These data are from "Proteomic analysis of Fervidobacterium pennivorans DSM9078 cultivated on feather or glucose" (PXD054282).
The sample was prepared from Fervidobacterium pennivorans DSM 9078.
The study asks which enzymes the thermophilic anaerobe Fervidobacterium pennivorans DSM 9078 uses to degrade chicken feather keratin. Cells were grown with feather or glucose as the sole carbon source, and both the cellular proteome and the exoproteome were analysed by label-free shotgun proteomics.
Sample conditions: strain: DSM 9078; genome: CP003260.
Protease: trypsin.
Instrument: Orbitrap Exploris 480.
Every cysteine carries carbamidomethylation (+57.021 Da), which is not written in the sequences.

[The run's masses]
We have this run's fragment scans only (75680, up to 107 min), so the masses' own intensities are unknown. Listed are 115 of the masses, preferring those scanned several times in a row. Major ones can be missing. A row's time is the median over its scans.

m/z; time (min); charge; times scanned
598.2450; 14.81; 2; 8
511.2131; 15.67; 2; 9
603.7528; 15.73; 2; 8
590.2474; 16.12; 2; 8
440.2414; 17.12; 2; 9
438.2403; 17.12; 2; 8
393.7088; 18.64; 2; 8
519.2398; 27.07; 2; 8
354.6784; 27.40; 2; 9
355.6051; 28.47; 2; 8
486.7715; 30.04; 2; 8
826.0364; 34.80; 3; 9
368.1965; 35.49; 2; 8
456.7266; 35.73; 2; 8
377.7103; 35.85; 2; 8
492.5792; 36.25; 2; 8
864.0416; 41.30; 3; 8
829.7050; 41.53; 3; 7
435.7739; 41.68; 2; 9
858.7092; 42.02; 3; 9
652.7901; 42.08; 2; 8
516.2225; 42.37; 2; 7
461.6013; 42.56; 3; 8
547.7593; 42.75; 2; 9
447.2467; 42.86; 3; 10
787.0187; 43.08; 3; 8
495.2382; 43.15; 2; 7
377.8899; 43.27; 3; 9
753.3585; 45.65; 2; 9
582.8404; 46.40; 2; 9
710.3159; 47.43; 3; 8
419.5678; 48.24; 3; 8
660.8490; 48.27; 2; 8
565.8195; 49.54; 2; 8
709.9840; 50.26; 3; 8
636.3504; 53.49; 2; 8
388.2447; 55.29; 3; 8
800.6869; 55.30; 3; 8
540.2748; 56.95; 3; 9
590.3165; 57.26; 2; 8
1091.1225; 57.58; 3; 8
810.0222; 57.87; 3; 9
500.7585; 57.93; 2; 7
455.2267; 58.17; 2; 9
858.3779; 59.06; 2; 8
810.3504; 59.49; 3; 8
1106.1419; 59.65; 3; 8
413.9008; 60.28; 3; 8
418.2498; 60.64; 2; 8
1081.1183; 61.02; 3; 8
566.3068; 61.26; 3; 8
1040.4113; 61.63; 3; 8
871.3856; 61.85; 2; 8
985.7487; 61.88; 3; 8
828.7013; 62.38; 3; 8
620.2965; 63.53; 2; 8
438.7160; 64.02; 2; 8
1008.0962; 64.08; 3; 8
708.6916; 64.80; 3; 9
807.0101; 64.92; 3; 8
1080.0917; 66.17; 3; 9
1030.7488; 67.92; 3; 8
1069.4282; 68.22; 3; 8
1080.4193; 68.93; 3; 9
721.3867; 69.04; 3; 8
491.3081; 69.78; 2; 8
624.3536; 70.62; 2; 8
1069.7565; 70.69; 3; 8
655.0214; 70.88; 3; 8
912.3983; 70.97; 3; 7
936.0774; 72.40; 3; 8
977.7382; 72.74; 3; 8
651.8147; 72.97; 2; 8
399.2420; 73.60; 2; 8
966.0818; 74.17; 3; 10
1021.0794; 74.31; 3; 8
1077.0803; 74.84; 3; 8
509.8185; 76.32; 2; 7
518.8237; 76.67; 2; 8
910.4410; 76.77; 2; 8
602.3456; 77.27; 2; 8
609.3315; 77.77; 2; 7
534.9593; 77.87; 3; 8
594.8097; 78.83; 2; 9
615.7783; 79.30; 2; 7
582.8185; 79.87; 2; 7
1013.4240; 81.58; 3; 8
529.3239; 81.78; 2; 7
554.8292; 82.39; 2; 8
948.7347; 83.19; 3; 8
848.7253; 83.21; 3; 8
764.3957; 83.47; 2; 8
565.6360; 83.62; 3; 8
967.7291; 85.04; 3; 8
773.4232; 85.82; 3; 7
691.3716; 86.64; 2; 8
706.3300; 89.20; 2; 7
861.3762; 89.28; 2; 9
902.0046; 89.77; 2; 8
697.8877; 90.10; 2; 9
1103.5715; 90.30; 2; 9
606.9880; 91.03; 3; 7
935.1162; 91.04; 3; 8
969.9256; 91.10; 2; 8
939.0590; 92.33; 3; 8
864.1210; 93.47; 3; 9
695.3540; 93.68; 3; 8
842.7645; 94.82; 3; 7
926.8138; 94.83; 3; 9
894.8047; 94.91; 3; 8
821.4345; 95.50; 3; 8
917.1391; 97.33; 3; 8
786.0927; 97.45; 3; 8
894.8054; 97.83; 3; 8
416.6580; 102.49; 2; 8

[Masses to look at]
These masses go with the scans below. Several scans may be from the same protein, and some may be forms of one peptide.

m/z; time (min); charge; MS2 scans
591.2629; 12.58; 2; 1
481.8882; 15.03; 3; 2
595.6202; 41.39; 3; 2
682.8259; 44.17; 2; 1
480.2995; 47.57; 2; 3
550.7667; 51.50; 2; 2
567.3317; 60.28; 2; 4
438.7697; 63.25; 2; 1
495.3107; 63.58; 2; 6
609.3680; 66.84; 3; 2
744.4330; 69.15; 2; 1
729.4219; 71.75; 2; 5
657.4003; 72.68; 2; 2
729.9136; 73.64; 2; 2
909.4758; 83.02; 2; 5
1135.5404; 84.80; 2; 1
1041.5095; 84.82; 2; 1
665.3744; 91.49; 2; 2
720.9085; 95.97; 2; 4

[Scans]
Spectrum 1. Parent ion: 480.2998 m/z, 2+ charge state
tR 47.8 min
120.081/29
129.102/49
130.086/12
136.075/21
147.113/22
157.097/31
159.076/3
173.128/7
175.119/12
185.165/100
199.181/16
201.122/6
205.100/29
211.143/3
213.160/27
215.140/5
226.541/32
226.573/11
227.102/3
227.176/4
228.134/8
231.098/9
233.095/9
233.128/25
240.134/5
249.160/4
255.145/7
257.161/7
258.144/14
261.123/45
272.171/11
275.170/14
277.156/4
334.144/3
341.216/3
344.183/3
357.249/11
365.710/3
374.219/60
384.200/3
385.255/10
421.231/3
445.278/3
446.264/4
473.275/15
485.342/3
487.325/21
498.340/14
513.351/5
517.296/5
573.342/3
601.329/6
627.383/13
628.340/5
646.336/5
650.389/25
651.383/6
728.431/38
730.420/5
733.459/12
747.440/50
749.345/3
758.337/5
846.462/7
First choice: IVPYIVQK
Confidence in the match: very strong, 98%
From: Uncharacterized protein (Ferpe_1343, H9UD27)
What each peak is: 147.113 is y1 +K, 275.170 is y2 +Q, 487.325 is y4 +IV, 650.389 is y5 +Y, 747.440 is y6 +P, 374.219 is y6++, 213.160 is b2 +IV, 473.275 is b4 +PY, 129.102 is y1-H2O, 130.086 is y1-NH3, 257.161 is y2-H2O, 258.144 is y2-NH3, 730.420 is y6-NH3, 365.710 is y6-NH3++, 185.165 is a2, 445.278 is a4, 228.134 is int(VQ), 233.128 is int(PY-CO), 249.160 is int(YI-CO), 261.123 is int(PY), 277.156 is int(YI), 341.216 is int(IVQ), 136.075 is Imm-Y

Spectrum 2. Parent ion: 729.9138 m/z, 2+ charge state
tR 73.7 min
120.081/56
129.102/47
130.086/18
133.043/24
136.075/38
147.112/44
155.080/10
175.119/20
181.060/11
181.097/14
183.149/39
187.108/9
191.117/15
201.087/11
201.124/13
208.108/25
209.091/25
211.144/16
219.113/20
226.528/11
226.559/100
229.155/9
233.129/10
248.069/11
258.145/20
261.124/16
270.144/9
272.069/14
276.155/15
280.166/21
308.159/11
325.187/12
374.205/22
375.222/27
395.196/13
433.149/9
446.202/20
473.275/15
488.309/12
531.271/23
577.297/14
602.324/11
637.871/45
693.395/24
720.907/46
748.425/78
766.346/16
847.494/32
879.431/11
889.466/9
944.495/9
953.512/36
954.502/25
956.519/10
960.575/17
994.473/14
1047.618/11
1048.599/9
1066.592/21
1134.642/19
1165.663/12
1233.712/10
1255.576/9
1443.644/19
First choice: QPVSSIVPYIVQ[Deamidated]K
Confidence in the match: very strong, 99%
From: Uncharacterized protein (Ferpe_1343, H9UD27)
What each peak is: 147.112 is y1 +K, 276.155 is y2 +Q[Deamidated], 375.222 is y3 +V, 488.309 is y4 +I, 748.425 is y6 +PY, 847.494 is y7 +V, 960.575 is y8 +I, 1047.618 is y9 +S, 1134.642 is y10 +S, 1233.712 is y11 +V, 325.187 is b3 +QPV, 129.102 is y1-H2O, 130.086 is y1-NH3, 258.145 is y2-H2O, 208.108 is b2-H2O, 209.091 is b2-NH3, 308.159 is b3-NH3, 395.196 is b4-NH3, 693.395 is b7-H2O, 953.512 is b9-H2O, 954.502 is b9-NH3, 1066.592 is b10-H2O, 1165.663 is b11-H2O, 720.907 is precursor-H2O++, 187.108 is int(VS), 201.124 is int(SI), 233.129 is int(PY-CO), 261.124 is int(PY), 374.205 is int(PYI), 473.275 is int(IVPY), 136.075 is Imm-Y

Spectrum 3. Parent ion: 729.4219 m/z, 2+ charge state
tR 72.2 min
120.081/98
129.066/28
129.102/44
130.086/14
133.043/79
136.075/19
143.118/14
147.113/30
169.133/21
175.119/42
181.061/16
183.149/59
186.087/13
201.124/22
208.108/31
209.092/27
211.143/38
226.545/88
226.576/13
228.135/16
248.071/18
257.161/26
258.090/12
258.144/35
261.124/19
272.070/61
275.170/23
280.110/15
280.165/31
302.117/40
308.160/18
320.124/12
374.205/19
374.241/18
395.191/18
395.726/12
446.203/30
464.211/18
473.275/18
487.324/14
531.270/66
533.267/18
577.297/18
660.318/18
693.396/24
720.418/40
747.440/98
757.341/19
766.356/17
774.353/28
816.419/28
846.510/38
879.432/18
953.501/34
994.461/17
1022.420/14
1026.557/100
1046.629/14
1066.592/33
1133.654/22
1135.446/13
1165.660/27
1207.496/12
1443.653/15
Compared with scan 2, this peptide measures about 0.98 Da lighter. Recurring here: that scan's y1. Shifted by that mass: that scan's y2 to 275.170, y3 to 374.241, y4 to 487.324, y6 to 747.440, y7 to 846.510.
First choice: QPVSSIVPYIVQK
Confidence in the match: very strong, 99%
From: Uncharacterized protein (Ferpe_1343, H9UD27)
What each peak is: 147.113 is y1 +K, 275.170 is y2 +Q, 374.241 is y3 +V, 487.324 is y4 +I, 747.440 is y6 +PY, 846.510 is y7 +V, 1046.629 is y9 +SI, 1133.654 is y10 +S, 129.102 is y1-H2O, 130.086 is y1-NH3, 257.161 is y2-H2O, 258.144 is y2-NH3, 208.108 is b2-H2O, 209.092 is b2-NH3, 308.160 is b3-NH3, 395.191 is b4-NH3, 693.396 is b7-H2O, 953.501 is b9-H2O, 1066.592 is b10-H2O, 1165.660 is b11-H2O, 720.418 is precursor-H2O++, 374.205 is int(PYI), 473.275 is int(IVPY), 136.075 is Imm-Y

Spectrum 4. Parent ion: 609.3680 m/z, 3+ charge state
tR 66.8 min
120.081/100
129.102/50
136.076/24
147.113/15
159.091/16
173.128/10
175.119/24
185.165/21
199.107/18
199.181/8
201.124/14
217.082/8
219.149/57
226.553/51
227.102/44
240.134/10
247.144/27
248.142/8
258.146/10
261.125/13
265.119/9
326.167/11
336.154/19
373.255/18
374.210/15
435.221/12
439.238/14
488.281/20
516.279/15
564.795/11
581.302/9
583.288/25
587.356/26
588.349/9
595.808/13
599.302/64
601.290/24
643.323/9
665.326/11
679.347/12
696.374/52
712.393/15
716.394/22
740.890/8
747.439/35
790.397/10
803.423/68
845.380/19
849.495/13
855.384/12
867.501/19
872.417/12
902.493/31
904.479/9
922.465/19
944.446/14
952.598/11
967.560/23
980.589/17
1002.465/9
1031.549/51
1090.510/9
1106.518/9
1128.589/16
First choice: VIRQPVSSIVPYIVQK
Confidence in the match: moderate, 75%
From: Uncharacterized protein (Ferpe_1343, H9UD27), if the peptide is right
What each peak is: 147.113 is y1 +K, 747.439 is y6, 867.501 is b8, 980.589 is b9 +I, 129.102 is y1-H2O, 258.146 is y2-NH3, 849.495 is b8-H2O, 185.165 is a2, 952.598 is a9, 136.076 is Imm-Y

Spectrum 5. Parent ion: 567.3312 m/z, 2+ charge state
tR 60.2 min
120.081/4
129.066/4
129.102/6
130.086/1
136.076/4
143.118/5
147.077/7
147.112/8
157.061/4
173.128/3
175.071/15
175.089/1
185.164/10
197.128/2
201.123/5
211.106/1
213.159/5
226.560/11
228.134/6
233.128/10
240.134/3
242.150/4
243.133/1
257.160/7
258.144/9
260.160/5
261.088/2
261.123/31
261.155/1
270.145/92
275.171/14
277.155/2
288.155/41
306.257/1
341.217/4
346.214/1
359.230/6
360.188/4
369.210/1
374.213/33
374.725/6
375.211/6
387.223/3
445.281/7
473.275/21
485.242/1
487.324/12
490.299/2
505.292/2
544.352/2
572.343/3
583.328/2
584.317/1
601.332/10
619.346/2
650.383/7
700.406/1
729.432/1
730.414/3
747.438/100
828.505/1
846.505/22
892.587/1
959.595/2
Compared with scan 1, this peptide measures about 174.06 Da heavier. Recurring here: scan 1's y1, y2, y4, y5 and y6. Shifted by that mass: scan 1's b2 to 387.223 (b4 here).
First choice: SSIVPYIVQK
Confidence in the match: very strong, 99%
From: Uncharacterized protein (Ferpe_1343, H9UD27)
What each peak is: 147.112 is y1 +K, 275.171 is y2 +Q, 487.324 is y4 +IV, 650.383 is y5 +Y, 747.438 is y6 +P, 846.505 is y7 +V, 959.595 is y8 +I, 175.071 is b2 +SS, 288.155 is b3 +I, 387.223 is b4 +V, 129.102 is y1-H2O, 130.086 is y1-NH3, 257.160 is y2-H2O, 258.144 is y2-NH3, 730.414 is y6-NH3, 157.061 is b2-H2O, 270.145 is b3-H2O, 369.210 is b4-H2O, 147.077 is a2, 260.160 is a3, 359.230 is a4, 173.128 is int(SI-CO), 185.164 is int(IV-CO), 197.128 is int(VP), 201.123 is int(SI), 213.159 is int(IV), 228.134 is int(VQ), 233.128 is int(PY-CO), 261.123 is int(PY), 277.155 is int(YI), 341.217 is int(IVQ), 473.275 is int(IVPY), 601.332 is int(PYIVQ), 136.076 is Imm-Y

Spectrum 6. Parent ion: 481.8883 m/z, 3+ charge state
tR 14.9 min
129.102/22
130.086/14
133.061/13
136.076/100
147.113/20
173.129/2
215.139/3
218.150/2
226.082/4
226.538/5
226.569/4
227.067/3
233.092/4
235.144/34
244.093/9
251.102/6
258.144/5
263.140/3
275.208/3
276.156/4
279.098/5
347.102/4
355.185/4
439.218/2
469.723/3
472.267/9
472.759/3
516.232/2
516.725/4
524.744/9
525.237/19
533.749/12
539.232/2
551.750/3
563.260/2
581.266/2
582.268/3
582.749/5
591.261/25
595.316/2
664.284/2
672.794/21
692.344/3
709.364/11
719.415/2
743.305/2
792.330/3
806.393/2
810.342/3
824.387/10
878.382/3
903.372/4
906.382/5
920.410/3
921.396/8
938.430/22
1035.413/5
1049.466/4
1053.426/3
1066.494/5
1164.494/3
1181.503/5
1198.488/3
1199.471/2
First choice: VYDQNDNRYEK
Confidence in the match: very strong, 99%
From: Uncharacterized protein (Ferpe_1343, H9UD27)
What each peak is: 147.113 is y1 +K, 276.156 is y2 +E, 439.218 is y3 +Y, 595.316 is y4 +R, 709.364 is y5 +N, 355.185 is y5++, 824.387 is y6 +D, 938.430 is y7 +N, 469.723 is y7++, 1066.494 is y8 +Q, 533.749 is y8++, 1181.503 is y9 +D, 591.261 is y9++, 672.794 is y10++ +Y, 263.140 is b2 +VY, 129.102 is y1-H2O, 130.086 is y1-NH3, 258.144 is y2-H2O, 692.344 is y5-NH3, 920.410 is y7-H2O, 921.396 is y7-NH3, 1049.466 is y8-NH3, 524.744 is y8-H2O++, 525.237 is y8-NH3++, 1164.494 is y9-NH3, 582.749 is y9-NH3++, 664.284 is y10-NH3++, 235.144 is a2, 244.093 is int(DQ), 251.102 is int(YD-CO), 279.098 is int(YD), 563.260 is int(NRYE), 136.076 is Imm-Y

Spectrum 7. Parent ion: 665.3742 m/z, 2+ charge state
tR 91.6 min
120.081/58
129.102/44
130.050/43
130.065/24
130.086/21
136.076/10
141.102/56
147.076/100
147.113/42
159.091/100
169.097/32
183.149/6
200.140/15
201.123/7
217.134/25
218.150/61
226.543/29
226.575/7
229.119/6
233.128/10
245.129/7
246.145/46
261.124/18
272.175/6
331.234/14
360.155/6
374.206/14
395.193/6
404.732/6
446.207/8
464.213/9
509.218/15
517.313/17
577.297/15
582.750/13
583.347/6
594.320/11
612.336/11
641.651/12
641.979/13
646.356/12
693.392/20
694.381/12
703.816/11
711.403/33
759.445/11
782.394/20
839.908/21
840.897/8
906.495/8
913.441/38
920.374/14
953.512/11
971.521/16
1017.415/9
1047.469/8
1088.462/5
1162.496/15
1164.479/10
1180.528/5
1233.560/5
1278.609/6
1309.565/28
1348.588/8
First choice: QPVSSIVPYIVQ
Confidence in the match: strong, 90%
From: Uncharacterized protein (Ferpe_1343, H9UD27)
What each peak is: 147.076 is y1 +Q, 246.145 is y2 +V, 612.336 is b6, 711.403 is b7 +V, 971.521 is b9 +PY, 130.050 is y1-NH3, 229.119 is y2-NH3, 395.193 is b4-NH3, 594.320 is b6-H2O, 693.392 is b7-H2O, 694.381 is b7-NH3, 953.512 is b9-H2O, 374.206 is int(PYI), 583.347 is int(PVSSIV), 136.076 is Imm-Y

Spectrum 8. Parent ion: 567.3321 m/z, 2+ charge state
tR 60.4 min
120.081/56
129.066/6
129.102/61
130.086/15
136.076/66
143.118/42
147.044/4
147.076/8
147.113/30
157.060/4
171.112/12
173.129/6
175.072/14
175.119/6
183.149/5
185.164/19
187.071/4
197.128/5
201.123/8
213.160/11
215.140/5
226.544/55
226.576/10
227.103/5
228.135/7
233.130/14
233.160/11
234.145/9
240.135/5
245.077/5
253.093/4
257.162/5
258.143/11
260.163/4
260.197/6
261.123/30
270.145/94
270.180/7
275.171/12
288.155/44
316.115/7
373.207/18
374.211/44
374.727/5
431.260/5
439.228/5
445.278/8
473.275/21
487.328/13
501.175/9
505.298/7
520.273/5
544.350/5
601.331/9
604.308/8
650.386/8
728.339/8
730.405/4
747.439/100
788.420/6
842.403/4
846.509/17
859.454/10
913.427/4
Same precursor as scan 5 and at about the same time. Recurring here: scan 5's b2, b3, y1, y2, y4, y5, y6 and y7.
First choice: SSIVPYIVQK
Confidence in the match: very strong, 99%
From: Uncharacterized protein (Ferpe_1343, H9UD27)
What each peak is: 147.113 is y1 +K, 275.171 is y2 +Q, 487.328 is y4 +IV, 650.386 is y5 +Y, 747.439 is y6 +P, 846.509 is y7 +V, 175.072 is b2 +SS, 288.155 is b3 +I, 129.102 is y1-H2O, 130.086 is y1-NH3, 257.162 is y2-H2O, 258.143 is y2-NH3, 157.060 is b2-H2O, 270.145 is b3-H2O, 147.076 is a2, 260.163 is a3, 173.129 is int(SI-CO), 185.164 is int(IV-CO), 197.128 is int(VP), 201.123 is int(SI), 213.160 is int(IV), 228.135 is int(VQ), 233.130 is int(PY-CO), 261.123 is int(PY), 473.275 is int(IVPY), 601.331 is int(PYIVQ), 136.076 is Imm-Y

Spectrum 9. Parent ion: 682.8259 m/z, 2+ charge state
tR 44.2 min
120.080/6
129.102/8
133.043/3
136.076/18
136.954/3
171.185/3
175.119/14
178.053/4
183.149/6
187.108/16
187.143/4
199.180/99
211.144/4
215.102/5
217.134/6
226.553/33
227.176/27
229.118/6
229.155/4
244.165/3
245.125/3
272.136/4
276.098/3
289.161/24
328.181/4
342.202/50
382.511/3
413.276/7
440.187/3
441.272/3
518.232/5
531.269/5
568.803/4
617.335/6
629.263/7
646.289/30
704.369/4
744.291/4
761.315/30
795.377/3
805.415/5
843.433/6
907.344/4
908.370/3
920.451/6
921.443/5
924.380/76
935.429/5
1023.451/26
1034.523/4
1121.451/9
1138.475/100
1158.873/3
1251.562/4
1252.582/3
First choice: LIDVYDQNDNR
Confidence in the match: very strong, 99%
From: Uncharacterized protein (Ferpe_1343, H9UD27)
What each peak is: 175.119 is y1 +R, 289.161 is y2 +N, 518.232 is y4 +ND, 646.289 is y5 +Q, 761.315 is y6 +D, 924.380 is y7 +Y, 1023.451 is y8 +V, 1138.475 is y9 +D, 1251.562 is y10 +I, 227.176 is b2 +LI, 342.202 is b3 +D, 441.272 is b4 +V, 272.136 is y2-NH3, 629.263 is y5-NH3, 744.291 is y6-NH3, 907.344 is y7-NH3, 1121.451 is y9-NH3, 199.180 is a2, 413.276 is a4, 187.108 is int(DV-CO), 215.102 is int(DV), 229.118 is int(ID), 136.076 is Imm-Y

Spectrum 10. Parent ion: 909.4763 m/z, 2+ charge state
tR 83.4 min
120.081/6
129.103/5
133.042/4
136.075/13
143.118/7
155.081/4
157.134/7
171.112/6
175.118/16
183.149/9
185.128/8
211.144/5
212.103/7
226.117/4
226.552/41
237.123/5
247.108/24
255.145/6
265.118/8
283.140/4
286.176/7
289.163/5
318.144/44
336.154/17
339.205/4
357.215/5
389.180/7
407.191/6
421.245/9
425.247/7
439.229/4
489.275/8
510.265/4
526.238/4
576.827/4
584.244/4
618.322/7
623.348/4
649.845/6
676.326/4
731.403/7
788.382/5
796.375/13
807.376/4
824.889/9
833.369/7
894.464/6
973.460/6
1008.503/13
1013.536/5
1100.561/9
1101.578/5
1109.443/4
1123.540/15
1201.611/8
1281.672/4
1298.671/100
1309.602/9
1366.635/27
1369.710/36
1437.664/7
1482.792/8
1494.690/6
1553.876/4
First choice: YTAIAPTSYNILAYTR
Confidence in the match: very strong, 99%
From: Uncharacterized protein (Ferpe_1343, H9UD27)
What each peak is: 175.118 is y1 +R, 439.229 is y3 +YT, 510.265 is y4 +A, 623.348 is y5 +L, 1013.536 is y8 +YNI, 1100.561 is y9 +S, 1201.611 is y10 +T, 1298.671 is y11 +P, 649.845 is y11++, 1369.710 is y12 +A, 1482.792 is y13 +I, 265.118 is b2 +YT, 336.154 is b3 +A, 247.108 is b2-H2O, 318.144 is b3-H2O, 237.123 is a2, 157.134 is int(AI-CO), 185.128 is int(AI), 286.176 is int(TAI), 357.215 is int(TAIA), 676.326 is int(PTSYNI), 136.075 is Imm-Y

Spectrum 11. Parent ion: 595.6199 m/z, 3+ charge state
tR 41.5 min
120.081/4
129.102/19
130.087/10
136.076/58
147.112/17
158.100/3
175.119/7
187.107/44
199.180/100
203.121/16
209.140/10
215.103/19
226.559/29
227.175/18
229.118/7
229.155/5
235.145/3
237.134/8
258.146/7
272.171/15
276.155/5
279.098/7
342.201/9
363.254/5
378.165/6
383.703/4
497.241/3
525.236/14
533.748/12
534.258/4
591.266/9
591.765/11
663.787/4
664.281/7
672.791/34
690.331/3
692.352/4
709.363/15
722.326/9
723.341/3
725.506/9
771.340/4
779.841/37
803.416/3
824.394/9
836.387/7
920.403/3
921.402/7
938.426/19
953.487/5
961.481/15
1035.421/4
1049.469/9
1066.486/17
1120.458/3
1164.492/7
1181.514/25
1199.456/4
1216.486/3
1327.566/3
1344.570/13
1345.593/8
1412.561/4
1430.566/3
Against scan 6, the neutral mass is about 341.19 Da heavier. Shared peaks include scan 6's y5, y6, y7, y8, y8++, y9, y9++ and y10++.
First choice: LIDVYDQNDNRYEK
Confidence in the match: very strong, 99%
From: Uncharacterized protein (Ferpe_1343, H9UD27)
What each peak is: 147.112 is y1 +K, 276.155 is y2 +E, 709.363 is y5 +NRY, 824.394 is y6 +D, 938.426 is y7 +N, 1066.486 is y8 +Q, 533.748 is y8++, 1181.514 is y9 +D, 591.266 is y9++, 1344.570 is y10 +Y, 672.791 is y10++, 722.326 is y11++ +V, 779.841 is y12++ +D, 836.387 is y13++ +I, 227.175 is b2 +LI, 342.201 is b3 +D, 129.102 is y1-H2O, 130.087 is y1-NH3, 258.146 is y2-H2O, 921.402 is y7-NH3, 1049.469 is y8-NH3, 525.236 is y8-NH3++, 1164.492 is y9-NH3, 1327.566 is y10-NH3, 663.787 is y10-H2O++, 664.281 is y10-NH3++, 199.180 is a2, 187.107 is int(DV-CO), 215.103 is int(DV), 229.118 is int(ID), 279.098 is int(YD), 378.165 is int(DVY), 136.076 is Imm-Y, 591.765 is y9++ isotope

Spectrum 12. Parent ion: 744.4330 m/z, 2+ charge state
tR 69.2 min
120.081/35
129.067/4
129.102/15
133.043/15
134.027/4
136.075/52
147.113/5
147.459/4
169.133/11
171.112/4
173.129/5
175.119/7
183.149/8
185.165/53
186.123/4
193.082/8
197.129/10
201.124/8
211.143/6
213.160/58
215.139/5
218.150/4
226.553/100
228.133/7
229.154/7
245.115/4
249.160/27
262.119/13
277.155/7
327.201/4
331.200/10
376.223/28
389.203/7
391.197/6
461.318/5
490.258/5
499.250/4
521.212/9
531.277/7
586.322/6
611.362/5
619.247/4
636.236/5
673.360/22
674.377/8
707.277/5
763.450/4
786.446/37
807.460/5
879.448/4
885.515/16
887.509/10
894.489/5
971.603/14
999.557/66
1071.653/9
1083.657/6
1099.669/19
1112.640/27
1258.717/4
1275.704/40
First choice: IVYINVIRQPVSS
Confidence in the match: very strong, 99%
From: Uncharacterized protein (Ferpe_1343, H9UD27)
What each peak is: 193.082 is y2 +SS, 389.203 is y4 +PV, 673.360 is y6 +RQ, 786.446 is y7 +I, 885.515 is y8 +V, 999.557 is y9 +N, 1112.640 is y10 +I, 1275.704 is y11 +Y, 213.160 is b2 +IV, 376.223 is b3 +Y, 971.603 is b8, 1099.669 is b9 +Q, 499.250 is y5-H2O, 586.322 is b5-NH3, 185.165 is a2, 169.133 is int(PV-CO), 197.129 is int(PV), 228.133 is int(IN), 249.160 is int(YI-CO), 277.155 is int(YI), 327.201 is int(INV), 391.197 is int(YIN), 136.075 is Imm-Y

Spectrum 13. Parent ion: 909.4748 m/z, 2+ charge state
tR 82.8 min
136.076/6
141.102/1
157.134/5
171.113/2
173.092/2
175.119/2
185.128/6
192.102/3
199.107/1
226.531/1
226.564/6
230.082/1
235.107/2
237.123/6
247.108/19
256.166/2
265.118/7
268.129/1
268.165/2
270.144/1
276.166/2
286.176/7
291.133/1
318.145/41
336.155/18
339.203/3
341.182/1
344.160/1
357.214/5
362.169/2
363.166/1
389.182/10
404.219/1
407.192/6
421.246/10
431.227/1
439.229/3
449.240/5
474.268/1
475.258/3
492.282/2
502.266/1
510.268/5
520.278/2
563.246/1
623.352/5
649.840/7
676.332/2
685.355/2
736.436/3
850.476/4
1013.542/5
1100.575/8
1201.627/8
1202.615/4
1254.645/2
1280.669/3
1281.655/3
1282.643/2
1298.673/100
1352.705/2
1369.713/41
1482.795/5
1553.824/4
Same precursor as scan 10. The peaks in common include scan 10's y5, y8, y9, y10, y11, y11++, y12 and y13.
First choice: YTAIAPTSYNILAYTR
Confidence in the match: very strong, 99%
From: Uncharacterized protein (Ferpe_1343, H9UD27)
What each peak is: 175.119 is y1 +R, 276.166 is y2 +T, 439.229 is y3 +Y, 510.268 is y4 +A, 623.352 is y5 +L, 736.436 is y6 +I, 850.476 is y7 +N, 1013.542 is y8 +Y, 1100.575 is y9 +S, 1201.627 is y10 +T, 1298.673 is y11 +P, 649.840 is y11++, 1369.713 is y12 +A, 685.355 is y12++, 1482.795 is y13 +I, 1553.824 is y14 +A, 265.118 is b2 +YT, 336.155 is b3 +A, 449.240 is b4 +I, 520.278 is b5 +A, 1280.669 is y11-H2O, 1281.655 is y11-NH3, 247.108 is b2-H2O, 318.145 is b3-H2O, 431.227 is b4-H2O, 502.266 is b5-H2O, 237.123 is a2, 421.246 is a4, 492.282 is a5, 157.134 is int(AI-CO), 171.113 is int(PT-CO), 173.092 is int(TA), 185.128 is int(AI), 199.107 is int(PT), 235.107 is int(AY), 256.166 is int(AIA), 268.165 is int(TAI-H2O), 270.144 is int(APT), 286.176 is int(TAI), 357.214 is int(TAIA), 563.246 is int(PTSYN), 676.332 is int(PTSYNI), 136.076 is Imm-Y

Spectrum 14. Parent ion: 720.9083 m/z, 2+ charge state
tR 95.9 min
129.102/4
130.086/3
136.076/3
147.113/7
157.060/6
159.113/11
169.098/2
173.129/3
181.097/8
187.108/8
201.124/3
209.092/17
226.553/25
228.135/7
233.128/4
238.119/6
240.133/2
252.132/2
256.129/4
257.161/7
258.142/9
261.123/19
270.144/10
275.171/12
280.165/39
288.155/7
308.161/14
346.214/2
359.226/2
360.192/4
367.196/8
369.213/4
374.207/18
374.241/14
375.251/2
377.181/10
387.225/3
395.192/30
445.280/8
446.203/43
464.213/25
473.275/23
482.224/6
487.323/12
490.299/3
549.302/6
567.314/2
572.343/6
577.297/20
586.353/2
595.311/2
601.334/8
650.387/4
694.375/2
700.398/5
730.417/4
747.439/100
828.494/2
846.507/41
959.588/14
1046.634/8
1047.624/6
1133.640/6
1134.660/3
Against scan 3, this peptide measures about 17.03 Da lighter. The peaks in common include scan 3's y1, y2, y3, y4, y6 and y7.
First choice: [Gln->pyro-Glu]-QPVSSIVPYIVQK
Confidence in the match: very strong, 99%
From: Uncharacterized protein (Ferpe_1343, H9UD27)
What each peak is: 147.113 is y1 +K, 275.171 is y2 +Q, 374.241 is y3 +V, 487.323 is y4 +I, 650.387 is y5 +Y, 747.439 is y6 +P, 846.507 is y7 +V, 959.588 is y8 +I, 209.092 is b2 +[Gln->pyro-Glu]-QP, 308.161 is b3 +V, 395.192 is b4 +S, 482.224 is b5 +S, 595.311 is b6 +I, 694.375 is b7 +V, 129.102 is y1-H2O, 130.086 is y1-NH3, 257.161 is y2-H2O, 258.142 is y2-NH3, 730.417 is y6-NH3, 377.181 is b4-H2O, 464.213 is b5-H2O, 577.297 is b6-H2O, 181.097 is a2, 280.165 is a3, 367.196 is a4, 567.314 is a6, 159.113 is int(VS-CO), 169.098 is int(VS-H2O), 173.129 is int(SI-CO), 187.108 is int(VS), 201.124 is int(SI), 228.135 is int(VQ), 233.128 is int(PY-CO), 261.123 is int(PY), 270.144 is int(SSI-H2O), 288.155 is int(SSI), 360.192 is int(VPY), 374.207 is int(PYI), 387.225 is int(VSSI), 473.275 is int(IVPY), 601.334 is int(PYIVQ), 136.076 is Imm-Y

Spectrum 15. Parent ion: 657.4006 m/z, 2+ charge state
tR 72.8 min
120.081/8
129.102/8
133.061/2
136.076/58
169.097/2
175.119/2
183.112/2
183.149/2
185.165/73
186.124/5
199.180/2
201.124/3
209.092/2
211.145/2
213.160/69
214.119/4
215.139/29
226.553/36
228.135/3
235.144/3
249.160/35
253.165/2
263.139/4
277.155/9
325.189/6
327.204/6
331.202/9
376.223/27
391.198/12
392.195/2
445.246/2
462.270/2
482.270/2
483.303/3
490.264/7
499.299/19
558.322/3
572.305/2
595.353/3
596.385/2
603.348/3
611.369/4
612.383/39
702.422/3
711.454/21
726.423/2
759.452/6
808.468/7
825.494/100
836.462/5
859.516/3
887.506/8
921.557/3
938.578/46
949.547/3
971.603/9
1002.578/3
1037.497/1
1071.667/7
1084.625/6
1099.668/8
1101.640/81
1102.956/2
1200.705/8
Compared with scan 12, this peptide measures about 174.06 Da lighter. The peaks in common include that scan's b2, b3, b8 and b9. Moved by the same mass: that scan's y4 to 215.139 (y2 here), y6 to 499.299 (y4 here), y7 to 612.383 (y5 here), y8 to 711.454 (y6 here), y9 to 825.494 (y7 here).
First choice: IVYINVIRQPV
Confidence in the match: very strong, 99%
From: Uncharacterized protein (Ferpe_1343, H9UD27)
What each peak is: 215.139 is y2 +PV, 499.299 is y4 +RQ, 612.383 is y5 +I, 711.454 is y6 +V, 825.494 is y7 +N, 938.578 is y8 +I, 1101.640 is y9 +Y, 1200.705 is y10 +V, 213.160 is b2 +IV, 376.223 is b3 +Y, 603.348 is b5 +IN, 702.422 is b6 +V, 971.603 is b8 +IR, 1099.668 is b9 +Q, 325.189 is y3-H2O, 482.270 is y4-NH3, 595.353 is y5-NH3, 808.468 is y7-NH3, 921.557 is y8-NH3, 185.165 is a2, 1071.667 is a9, 186.124 is int(NV-CO), 214.119 is int(NV), 228.135 is int(IN), 235.144 is int(VY-CO), 249.160 is int(YI-CO), 263.139 is int(VY), 277.155 is int(YI), 327.204 is int(INV), 391.198 is int(YIN), 483.303 is int(NVIR), 490.264 is int(VYIN), 136.076 is Imm-Y

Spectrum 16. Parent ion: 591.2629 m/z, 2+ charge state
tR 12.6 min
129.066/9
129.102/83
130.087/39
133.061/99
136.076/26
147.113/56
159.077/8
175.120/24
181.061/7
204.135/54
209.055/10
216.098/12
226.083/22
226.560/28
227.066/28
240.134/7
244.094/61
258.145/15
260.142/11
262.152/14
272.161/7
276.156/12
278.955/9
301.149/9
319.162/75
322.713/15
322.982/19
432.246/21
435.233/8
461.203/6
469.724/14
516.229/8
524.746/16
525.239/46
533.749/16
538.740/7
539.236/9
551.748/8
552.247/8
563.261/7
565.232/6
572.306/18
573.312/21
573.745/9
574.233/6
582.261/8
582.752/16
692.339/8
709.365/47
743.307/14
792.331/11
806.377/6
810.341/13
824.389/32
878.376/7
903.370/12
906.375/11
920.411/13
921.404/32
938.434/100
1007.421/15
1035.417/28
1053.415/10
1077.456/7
Compared with scan 6, this peptide measures about 262.13 Da lighter. The peaks in common include that scan's y1, y2, y5, y6, y7, y7++ and y8++.
First choice: DQNDNRYEK
Confidence in the match: very strong, 99%
From: Uncharacterized protein (Ferpe_1343, H9UD27)
What each peak is: 147.113 is y1 +K, 276.156 is y2 +E, 709.365 is y5 +NRY, 824.389 is y6 +D, 938.434 is y7 +N, 469.724 is y7++, 533.749 is y8++ +Q, 244.094 is b2 +DQ, 743.307 is b6, 906.375 is b7 +Y, 1035.417 is b8 +E, 129.102 is y1-H2O, 130.087 is y1-NH3, 258.145 is y2-H2O, 692.339 is y5-NH3, 806.377 is y6-H2O, 921.404 is y7-NH3, 461.203 is y7-NH3++, 524.746 is y8-H2O++, 525.239 is y8-NH3++, 226.083 is b2-H2O, 227.066 is b2-NH3, 216.098 is a2, 878.376 is a7, 1007.421 is a8, 582.261 is precursor-H2O++, 582.752 is precursor-NH3++, 563.261 is int(NRYE), 136.076 is Imm-Y

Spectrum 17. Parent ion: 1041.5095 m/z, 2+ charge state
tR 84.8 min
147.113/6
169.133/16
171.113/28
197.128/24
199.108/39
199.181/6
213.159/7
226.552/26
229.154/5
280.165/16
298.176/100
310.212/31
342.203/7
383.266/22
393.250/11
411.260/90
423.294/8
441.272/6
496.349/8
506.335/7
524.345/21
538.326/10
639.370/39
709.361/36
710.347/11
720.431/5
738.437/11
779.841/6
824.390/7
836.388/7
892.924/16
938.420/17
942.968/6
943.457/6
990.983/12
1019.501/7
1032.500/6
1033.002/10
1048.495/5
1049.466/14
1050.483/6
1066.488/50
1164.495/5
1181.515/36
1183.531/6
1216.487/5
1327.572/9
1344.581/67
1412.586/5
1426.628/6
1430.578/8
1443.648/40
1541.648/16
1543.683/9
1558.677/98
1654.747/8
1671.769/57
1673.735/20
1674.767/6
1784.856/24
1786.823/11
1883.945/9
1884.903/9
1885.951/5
Relative to scan 11, this peptide measures about 297.17 Da heavier. Shared peaks include that scan's y1, y5, y6, y8, y9, y10, y12++ and y13++. Moved by the same mass: scan 11's b2 to 524.345 (b5 here), b3 to 639.370 (b6 here).
First choice: TPVLIDVYDQNDNRYEK
Confidence in the match: very strong, 99%
From: Uncharacterized protein (Ferpe_1343, H9UD27)
What each peak is: 147.113 is y1 +K, 709.361 is y5, 824.390 is y6 +D, 1066.488 is y8 +QN, 1181.515 is y9 +D, 1344.581 is y10 +Y, 1443.648 is y11 +V, 1558.677 is y12 +D, 779.841 is y12++, 1671.769 is y13 +I, 836.388 is y13++, 1784.856 is y14 +L, 892.924 is y14++, 990.983 is y16++ +PV, 199.108 is b2 +TP, 298.176 is b3 +V, 411.260 is b4 +L, 524.345 is b5 +I, 639.370 is b6 +D, 738.437 is b7 +V, 1049.466 is y8-NH3, 1164.495 is y9-NH3, 1426.628 is y11-NH3, 1541.648 is y12-NH3, 1654.747 is y13-NH3, 280.165 is b3-H2O, 393.250 is b4-H2O, 506.335 is b5-H2O, 720.431 is b7-H2O, 171.113 is a2, 383.266 is a4, 496.349 is a5, 1032.500 is precursor-H2O++, 1033.002 is precursor-NH3++, 169.133 is int(PV-CO), 197.128 is int(PV), 213.159 is int(VL), 310.212 is int(PVL), 342.203 is int(LID), 423.294 is int(PVLI), 441.272 is int(VLID), 538.326 is int(PVLID)

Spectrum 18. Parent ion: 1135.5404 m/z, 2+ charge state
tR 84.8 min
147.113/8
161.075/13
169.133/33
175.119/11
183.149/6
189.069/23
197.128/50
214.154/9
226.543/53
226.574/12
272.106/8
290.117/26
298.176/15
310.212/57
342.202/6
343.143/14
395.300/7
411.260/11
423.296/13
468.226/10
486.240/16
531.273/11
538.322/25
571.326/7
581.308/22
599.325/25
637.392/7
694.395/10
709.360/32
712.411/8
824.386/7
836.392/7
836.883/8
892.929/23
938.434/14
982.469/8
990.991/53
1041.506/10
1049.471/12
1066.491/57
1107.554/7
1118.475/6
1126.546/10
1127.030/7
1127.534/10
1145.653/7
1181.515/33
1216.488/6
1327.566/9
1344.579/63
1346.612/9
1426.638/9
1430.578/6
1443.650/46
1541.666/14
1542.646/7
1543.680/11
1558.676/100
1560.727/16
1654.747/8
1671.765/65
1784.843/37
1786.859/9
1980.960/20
Compared with scan 17, this peptide measures about 188.06 Da heavier. The peaks in common include scan 17's y10, y11, y12, y13, y13++, y14, y14++ and y16++. Moved by the same mass: scan 17's b3 to 486.240 (b5 here), b4 to 599.325 (b6 here), b5 to 712.411 (b7 here).
First choice: GMTPVLIDVYDQNDNRYEK
Confidence in the match: very strong, 99%
From: Uncharacterized protein (Ferpe_1343, H9UD27)
What each peak is: 147.113 is y1 +K, 709.360 is y5, 824.386 is y6 +D, 938.434 is y7 +N, 1066.491 is y8 +Q, 1181.515 is y9 +D, 1344.579 is y10 +Y, 1443.650 is y11 +V, 1558.676 is y12 +D, 1671.765 is y13 +I, 836.392 is y13++, 1784.843 is y14 +L, 892.929 is y14++, 1980.960 is y16 +PV, 990.991 is y16++, 1041.506 is y17++ +T, 189.069 is b2 +GM, 290.117 is b3 +T, 486.240 is b5 +PV, 599.325 is b6 +L, 712.411 is b7 +I, 1049.471 is y8-NH3, 1327.566 is y10-NH3, 1426.638 is y11-NH3, 1541.666 is y12-NH3, 1654.747 is y13-NH3, 982.469 is y16-NH3++, 272.106 is b3-H2O, 468.226 is b5-H2O, 581.308 is b6-H2O, 694.395 is b7-H2O, 161.075 is a2, 571.326 is a6, 1126.546 is precursor-H2O++, 1127.030 is precursor-NH3++, 169.133 is int(PV-CO), 197.128 is int(PV), 298.176 is int(TPV), 310.212 is int(PVL), 342.202 is int(LID), 411.260 is int(TPVL), 423.296 is int(PVLI), 538.322 is int(PVLID), 637.392 is int(PVLIDV), 1127.534 is precursor-NH3++ isotope

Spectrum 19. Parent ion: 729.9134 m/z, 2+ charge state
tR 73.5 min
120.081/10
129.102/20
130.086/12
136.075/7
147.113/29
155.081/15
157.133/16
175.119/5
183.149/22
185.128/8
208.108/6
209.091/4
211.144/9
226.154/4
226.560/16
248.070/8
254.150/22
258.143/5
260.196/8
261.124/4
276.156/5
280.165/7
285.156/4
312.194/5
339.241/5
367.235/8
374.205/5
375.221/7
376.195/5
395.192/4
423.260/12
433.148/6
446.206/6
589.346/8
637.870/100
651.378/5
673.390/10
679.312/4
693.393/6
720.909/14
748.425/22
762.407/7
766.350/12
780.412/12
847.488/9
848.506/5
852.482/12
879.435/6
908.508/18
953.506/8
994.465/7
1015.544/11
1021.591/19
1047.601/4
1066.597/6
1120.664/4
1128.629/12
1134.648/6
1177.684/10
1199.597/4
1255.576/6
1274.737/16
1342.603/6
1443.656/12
The same precursor as scan 2 and at about the same time. Shared peaks include that scan's y1, y2, y3, y6, y7, y9 and y10.
First choice: QPVSSIVPYIVQ[Deamidated]K
Confidence in the match: very strong, 99%
From: Uncharacterized protein (Ferpe_1343, H9UD27)
What each peak is: 147.113 is y1 +K, 276.156 is y2 +Q[Deamidated], 375.221 is y3 +V, 651.378 is y5 +YI, 748.425 is y6 +P, 847.488 is y7 +V, 1047.601 is y9 +SI, 1134.648 is y10 +S, 129.102 is y1-H2O, 130.086 is y1-NH3, 258.143 is y2-H2O, 208.108 is b2-H2O, 209.091 is b2-NH3, 395.192 is b4-NH3, 693.393 is b7-H2O, 953.506 is b9-H2O, 1066.597 is b10-H2O, 720.909 is precursor-H2O++, 374.205 is int(PYI), 136.075 is Imm-Y

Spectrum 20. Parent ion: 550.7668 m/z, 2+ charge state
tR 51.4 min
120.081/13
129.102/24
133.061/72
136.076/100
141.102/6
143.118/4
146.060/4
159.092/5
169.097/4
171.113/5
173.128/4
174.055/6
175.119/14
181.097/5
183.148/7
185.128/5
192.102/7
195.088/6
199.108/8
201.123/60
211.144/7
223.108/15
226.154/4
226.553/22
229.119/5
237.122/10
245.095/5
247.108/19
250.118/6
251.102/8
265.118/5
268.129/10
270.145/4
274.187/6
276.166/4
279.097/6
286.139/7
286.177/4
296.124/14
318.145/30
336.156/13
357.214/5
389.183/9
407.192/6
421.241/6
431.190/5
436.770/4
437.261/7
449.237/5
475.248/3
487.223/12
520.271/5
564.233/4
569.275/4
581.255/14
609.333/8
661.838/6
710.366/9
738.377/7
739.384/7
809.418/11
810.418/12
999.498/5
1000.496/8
Compared with scan 13, the neutral mass is about 717.42 Da lighter. Shared peaks include that scan's b2, b3, b4 and b5. Shifted by that mass: scan 13's y7 to 133.061 (y1 here), y8 to 296.124 (y2 here), y11 to 581.255 (y5 here).
First choice: YTAIAPTSYN
Confidence in the match: very strong, 99%
From: Uncharacterized protein (Ferpe_1343, H9UD27)
What each peak is: 133.061 is y1 +N, 296.124 is y2 +Y, 581.255 is y5 +PTS, 265.118 is b2 +YT, 336.156 is b3 +A, 449.237 is b4 +I, 520.271 is b5 +A, 279.097 is y2-NH3, 564.233 is y5-NH3, 247.108 is b2-H2O, 318.145 is b3-H2O, 237.122 is a2, 421.241 is a4, 141.102 is int(AP-CO), 169.097 is int(AP), 171.113 is int(PT-CO), 181.097 is int(PT-H2O), 185.128 is int(AI), 199.108 is int(PT), 223.108 is int(SY-CO), 251.102 is int(SY), 268.129 is int(PTS-H2O), 270.145 is int(APT), 286.139 is int(PTS), 286.177 is int(TAI), 357.214 is int(TAIA), 136.076 is Imm-Y

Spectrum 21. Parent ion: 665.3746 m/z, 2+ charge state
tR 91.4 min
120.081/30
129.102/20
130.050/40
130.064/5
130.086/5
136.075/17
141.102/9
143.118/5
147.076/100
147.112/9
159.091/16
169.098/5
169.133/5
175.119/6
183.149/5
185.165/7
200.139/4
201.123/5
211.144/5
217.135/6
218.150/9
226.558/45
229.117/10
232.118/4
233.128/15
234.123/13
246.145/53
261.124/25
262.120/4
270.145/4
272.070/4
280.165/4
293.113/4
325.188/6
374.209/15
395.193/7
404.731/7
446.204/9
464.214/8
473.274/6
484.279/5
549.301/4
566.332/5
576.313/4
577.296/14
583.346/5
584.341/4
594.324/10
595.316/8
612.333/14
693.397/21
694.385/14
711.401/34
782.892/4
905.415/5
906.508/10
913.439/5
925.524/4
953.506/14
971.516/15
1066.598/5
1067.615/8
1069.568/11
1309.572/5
Same precursor as scan 7 and at about the same time. The peaks in common include scan 7's b6, b7, b9, y1 and y2.
First choice: QPVSSIVPYIVQ
Confidence in the match: very strong, 99%
From: Uncharacterized protein (Ferpe_1343, H9UD27)
What each peak is: 147.076 is y1 +Q, 246.145 is y2 +V, 325.188 is b3 +QPV, 612.333 is b6 +SSI, 711.401 is b7 +V, 971.516 is b9 +PY, 130.050 is y1-NH3, 229.117 is y2-NH3, 395.193 is b4-NH3, 594.324 is b6-H2O, 693.397 is b7-H2O, 953.506 is b9-H2O, 1066.598 is b10-H2O, 584.341 is a6, 201.123 is int(SI), 233.128 is int(PY-CO), 261.124 is int(PY), 374.209 is int(PYI), 473.274 is int(IVPY), 484.279 is int(PVSSI), 583.346 is int(PVSSIV), 136.075 is Imm-Y

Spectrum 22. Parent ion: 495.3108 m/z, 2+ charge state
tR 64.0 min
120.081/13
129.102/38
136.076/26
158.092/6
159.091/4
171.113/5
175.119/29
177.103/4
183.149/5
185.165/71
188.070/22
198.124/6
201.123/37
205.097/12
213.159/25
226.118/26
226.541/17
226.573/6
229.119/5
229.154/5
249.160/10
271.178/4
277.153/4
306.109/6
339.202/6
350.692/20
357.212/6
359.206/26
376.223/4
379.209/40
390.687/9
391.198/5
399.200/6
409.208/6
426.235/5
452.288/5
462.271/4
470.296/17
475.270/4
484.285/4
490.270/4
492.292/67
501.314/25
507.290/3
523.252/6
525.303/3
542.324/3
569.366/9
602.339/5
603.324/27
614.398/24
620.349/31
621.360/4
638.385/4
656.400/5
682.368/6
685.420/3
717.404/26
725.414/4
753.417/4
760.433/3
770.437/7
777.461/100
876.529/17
Against scan 15, the neutral mass is about 324.18 Da lighter. Recurring here: scan 15's b2 and b3. Shifted by that mass: scan 15's y4 to 175.119 (y1 here), y7 to 501.314 (y4 here), y8 to 614.398 (y5 here), y9 to 777.461 (y6 here), y10 to 876.529 (y7 here).
First choice: IVYINVIR
Confidence in the match: very strong, 99%
From: Uncharacterized protein (Ferpe_1343, H9UD27)
What each peak is: 175.119 is y1 +R, 501.314 is y4 +NVI, 614.398 is y5 +I, 777.461 is y6 +Y, 876.529 is y7 +V, 213.159 is b2 +IV, 376.223 is b3 +Y, 158.092 is y1-NH3, 271.178 is y2-NH3, 484.285 is y4-NH3, 760.433 is y6-NH3, 185.165 is a2, 391.198 is int(YIN), 490.270 is int(VYIN), 136.076 is Imm-Y
Likely interfering peptide: DIKIVSNPQLGFR (3+, m/z 496.28): 229.119 is b2, 357.212 is b3, 379.209 is y3, 470.296 is b4, 492.292 is y4, 569.366 is b5, 620.349 is y5, 656.400 is b6, 717.404 is y6, 770.437 is b7

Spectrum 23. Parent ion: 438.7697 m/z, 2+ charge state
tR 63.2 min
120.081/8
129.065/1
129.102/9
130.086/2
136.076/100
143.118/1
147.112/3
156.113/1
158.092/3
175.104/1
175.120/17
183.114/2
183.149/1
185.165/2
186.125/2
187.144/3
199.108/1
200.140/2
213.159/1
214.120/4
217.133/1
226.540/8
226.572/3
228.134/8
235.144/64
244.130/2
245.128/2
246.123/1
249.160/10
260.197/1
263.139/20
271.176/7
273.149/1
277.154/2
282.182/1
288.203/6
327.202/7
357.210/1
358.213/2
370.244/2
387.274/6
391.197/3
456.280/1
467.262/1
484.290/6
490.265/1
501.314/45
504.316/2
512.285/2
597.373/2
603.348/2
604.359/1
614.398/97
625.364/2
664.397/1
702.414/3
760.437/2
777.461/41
Against scan 22, the neutral mass is about 113.08 Da lighter. Recurring here: that scan's y1, y4, y5 and y6. Shifted by that mass: scan 22's b3 to 263.139 (b2 here).
First choice: VYINVIR
Confidence in the match: very strong, 99%
From: Uncharacterized protein (Ferpe_1343, H9UD27)
What each peak is: 175.120 is y1 +R, 288.203 is y2 +I, 387.274 is y3 +V, 501.314 is y4 +N, 614.398 is y5 +I, 777.461 is y6 +Y, 263.139 is b2 +VY, 490.265 is b4 +IN, 702.414 is b6 +VI, 158.092 is y1-NH3, 271.176 is y2-NH3, 370.244 is y3-NH3, 484.290 is y4-NH3, 597.373 is y5-NH3, 760.437 is y6-NH3, 245.128 is b2-H2O, 358.213 is b3-H2O, 235.144 is a2, 185.165 is int(VI-CO), 186.125 is int(NV-CO), 200.140 is int(IN-CO), 213.159 is int(VI), 214.120 is int(NV), 228.134 is int(IN), 249.160 is int(YI-CO), 277.154 is int(YI), 327.202 is int(INV), 391.197 is int(YIN), 136.076 is Imm-Y

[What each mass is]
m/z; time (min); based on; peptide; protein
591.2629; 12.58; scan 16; DQNDNRYEK; Uncharacterized protein (H9UD27)
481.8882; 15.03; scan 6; VYDQNDNRYEK; Uncharacterized protein (H9UD27)
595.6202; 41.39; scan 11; LIDVYDQNDNRYEK; Uncharacterized protein (H9UD27)
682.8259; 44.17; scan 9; LIDVYDQNDNR; Uncharacterized protein (H9UD27)
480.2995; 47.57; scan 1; IVPYIVQK; Uncharacterized protein (H9UD27)
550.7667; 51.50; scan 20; YTAIAPTSYN; Uncharacterized protein (H9UD27)
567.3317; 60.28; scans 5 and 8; SSIVPYIVQK; Uncharacterized protein (H9UD27)
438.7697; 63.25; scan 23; VYINVIR; Uncharacterized protein (H9UD27)
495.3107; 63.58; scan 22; IVYINVIR; Uncharacterized protein (H9UD27)
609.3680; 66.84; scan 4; VIRQPVSSIVPYIVQK (uncertain); Uncharacterized protein (H9UD27), if the peptide is right
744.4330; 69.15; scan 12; IVYINVIRQPVSS; Uncharacterized protein (H9UD27)
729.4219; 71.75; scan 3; QPVSSIVPYIVQK; Uncharacterized protein (H9UD27)
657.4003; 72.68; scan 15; IVYINVIRQPV; Uncharacterized protein (H9UD27)
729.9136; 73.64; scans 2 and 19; QPVSSIVPYIVQ[Deamidated]K; Uncharacterized protein (H9UD27)
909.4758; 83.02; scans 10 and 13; YTAIAPTSYNILAYTR; Uncharacterized protein (H9UD27)
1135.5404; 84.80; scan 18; GMTPVLIDVYDQNDNRYEK; Uncharacterized protein (H9UD27)
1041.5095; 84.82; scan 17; TPVLIDVYDQNDNRYEK; Uncharacterized protein (H9UD27)
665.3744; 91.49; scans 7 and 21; QPVSSIVPYIVQ; Uncharacterized protein (H9UD27)
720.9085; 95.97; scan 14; [Gln->pyro-Glu]-QPVSSIVPYIVQK; Uncharacterized protein (H9UD27)

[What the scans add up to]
- Scans 1, 2, 3, 5, 6, 7, 8, 9, 10, 11, 12, 13, 14, 15, 16, 17, 18, 19, 20, 21, 22 and 23: 16 peptides of Uncharacterized protein (Ferpe_1343, H9UD27). These scans cover residues 482-537 of its 804 residues. Scan 4 may belong here too.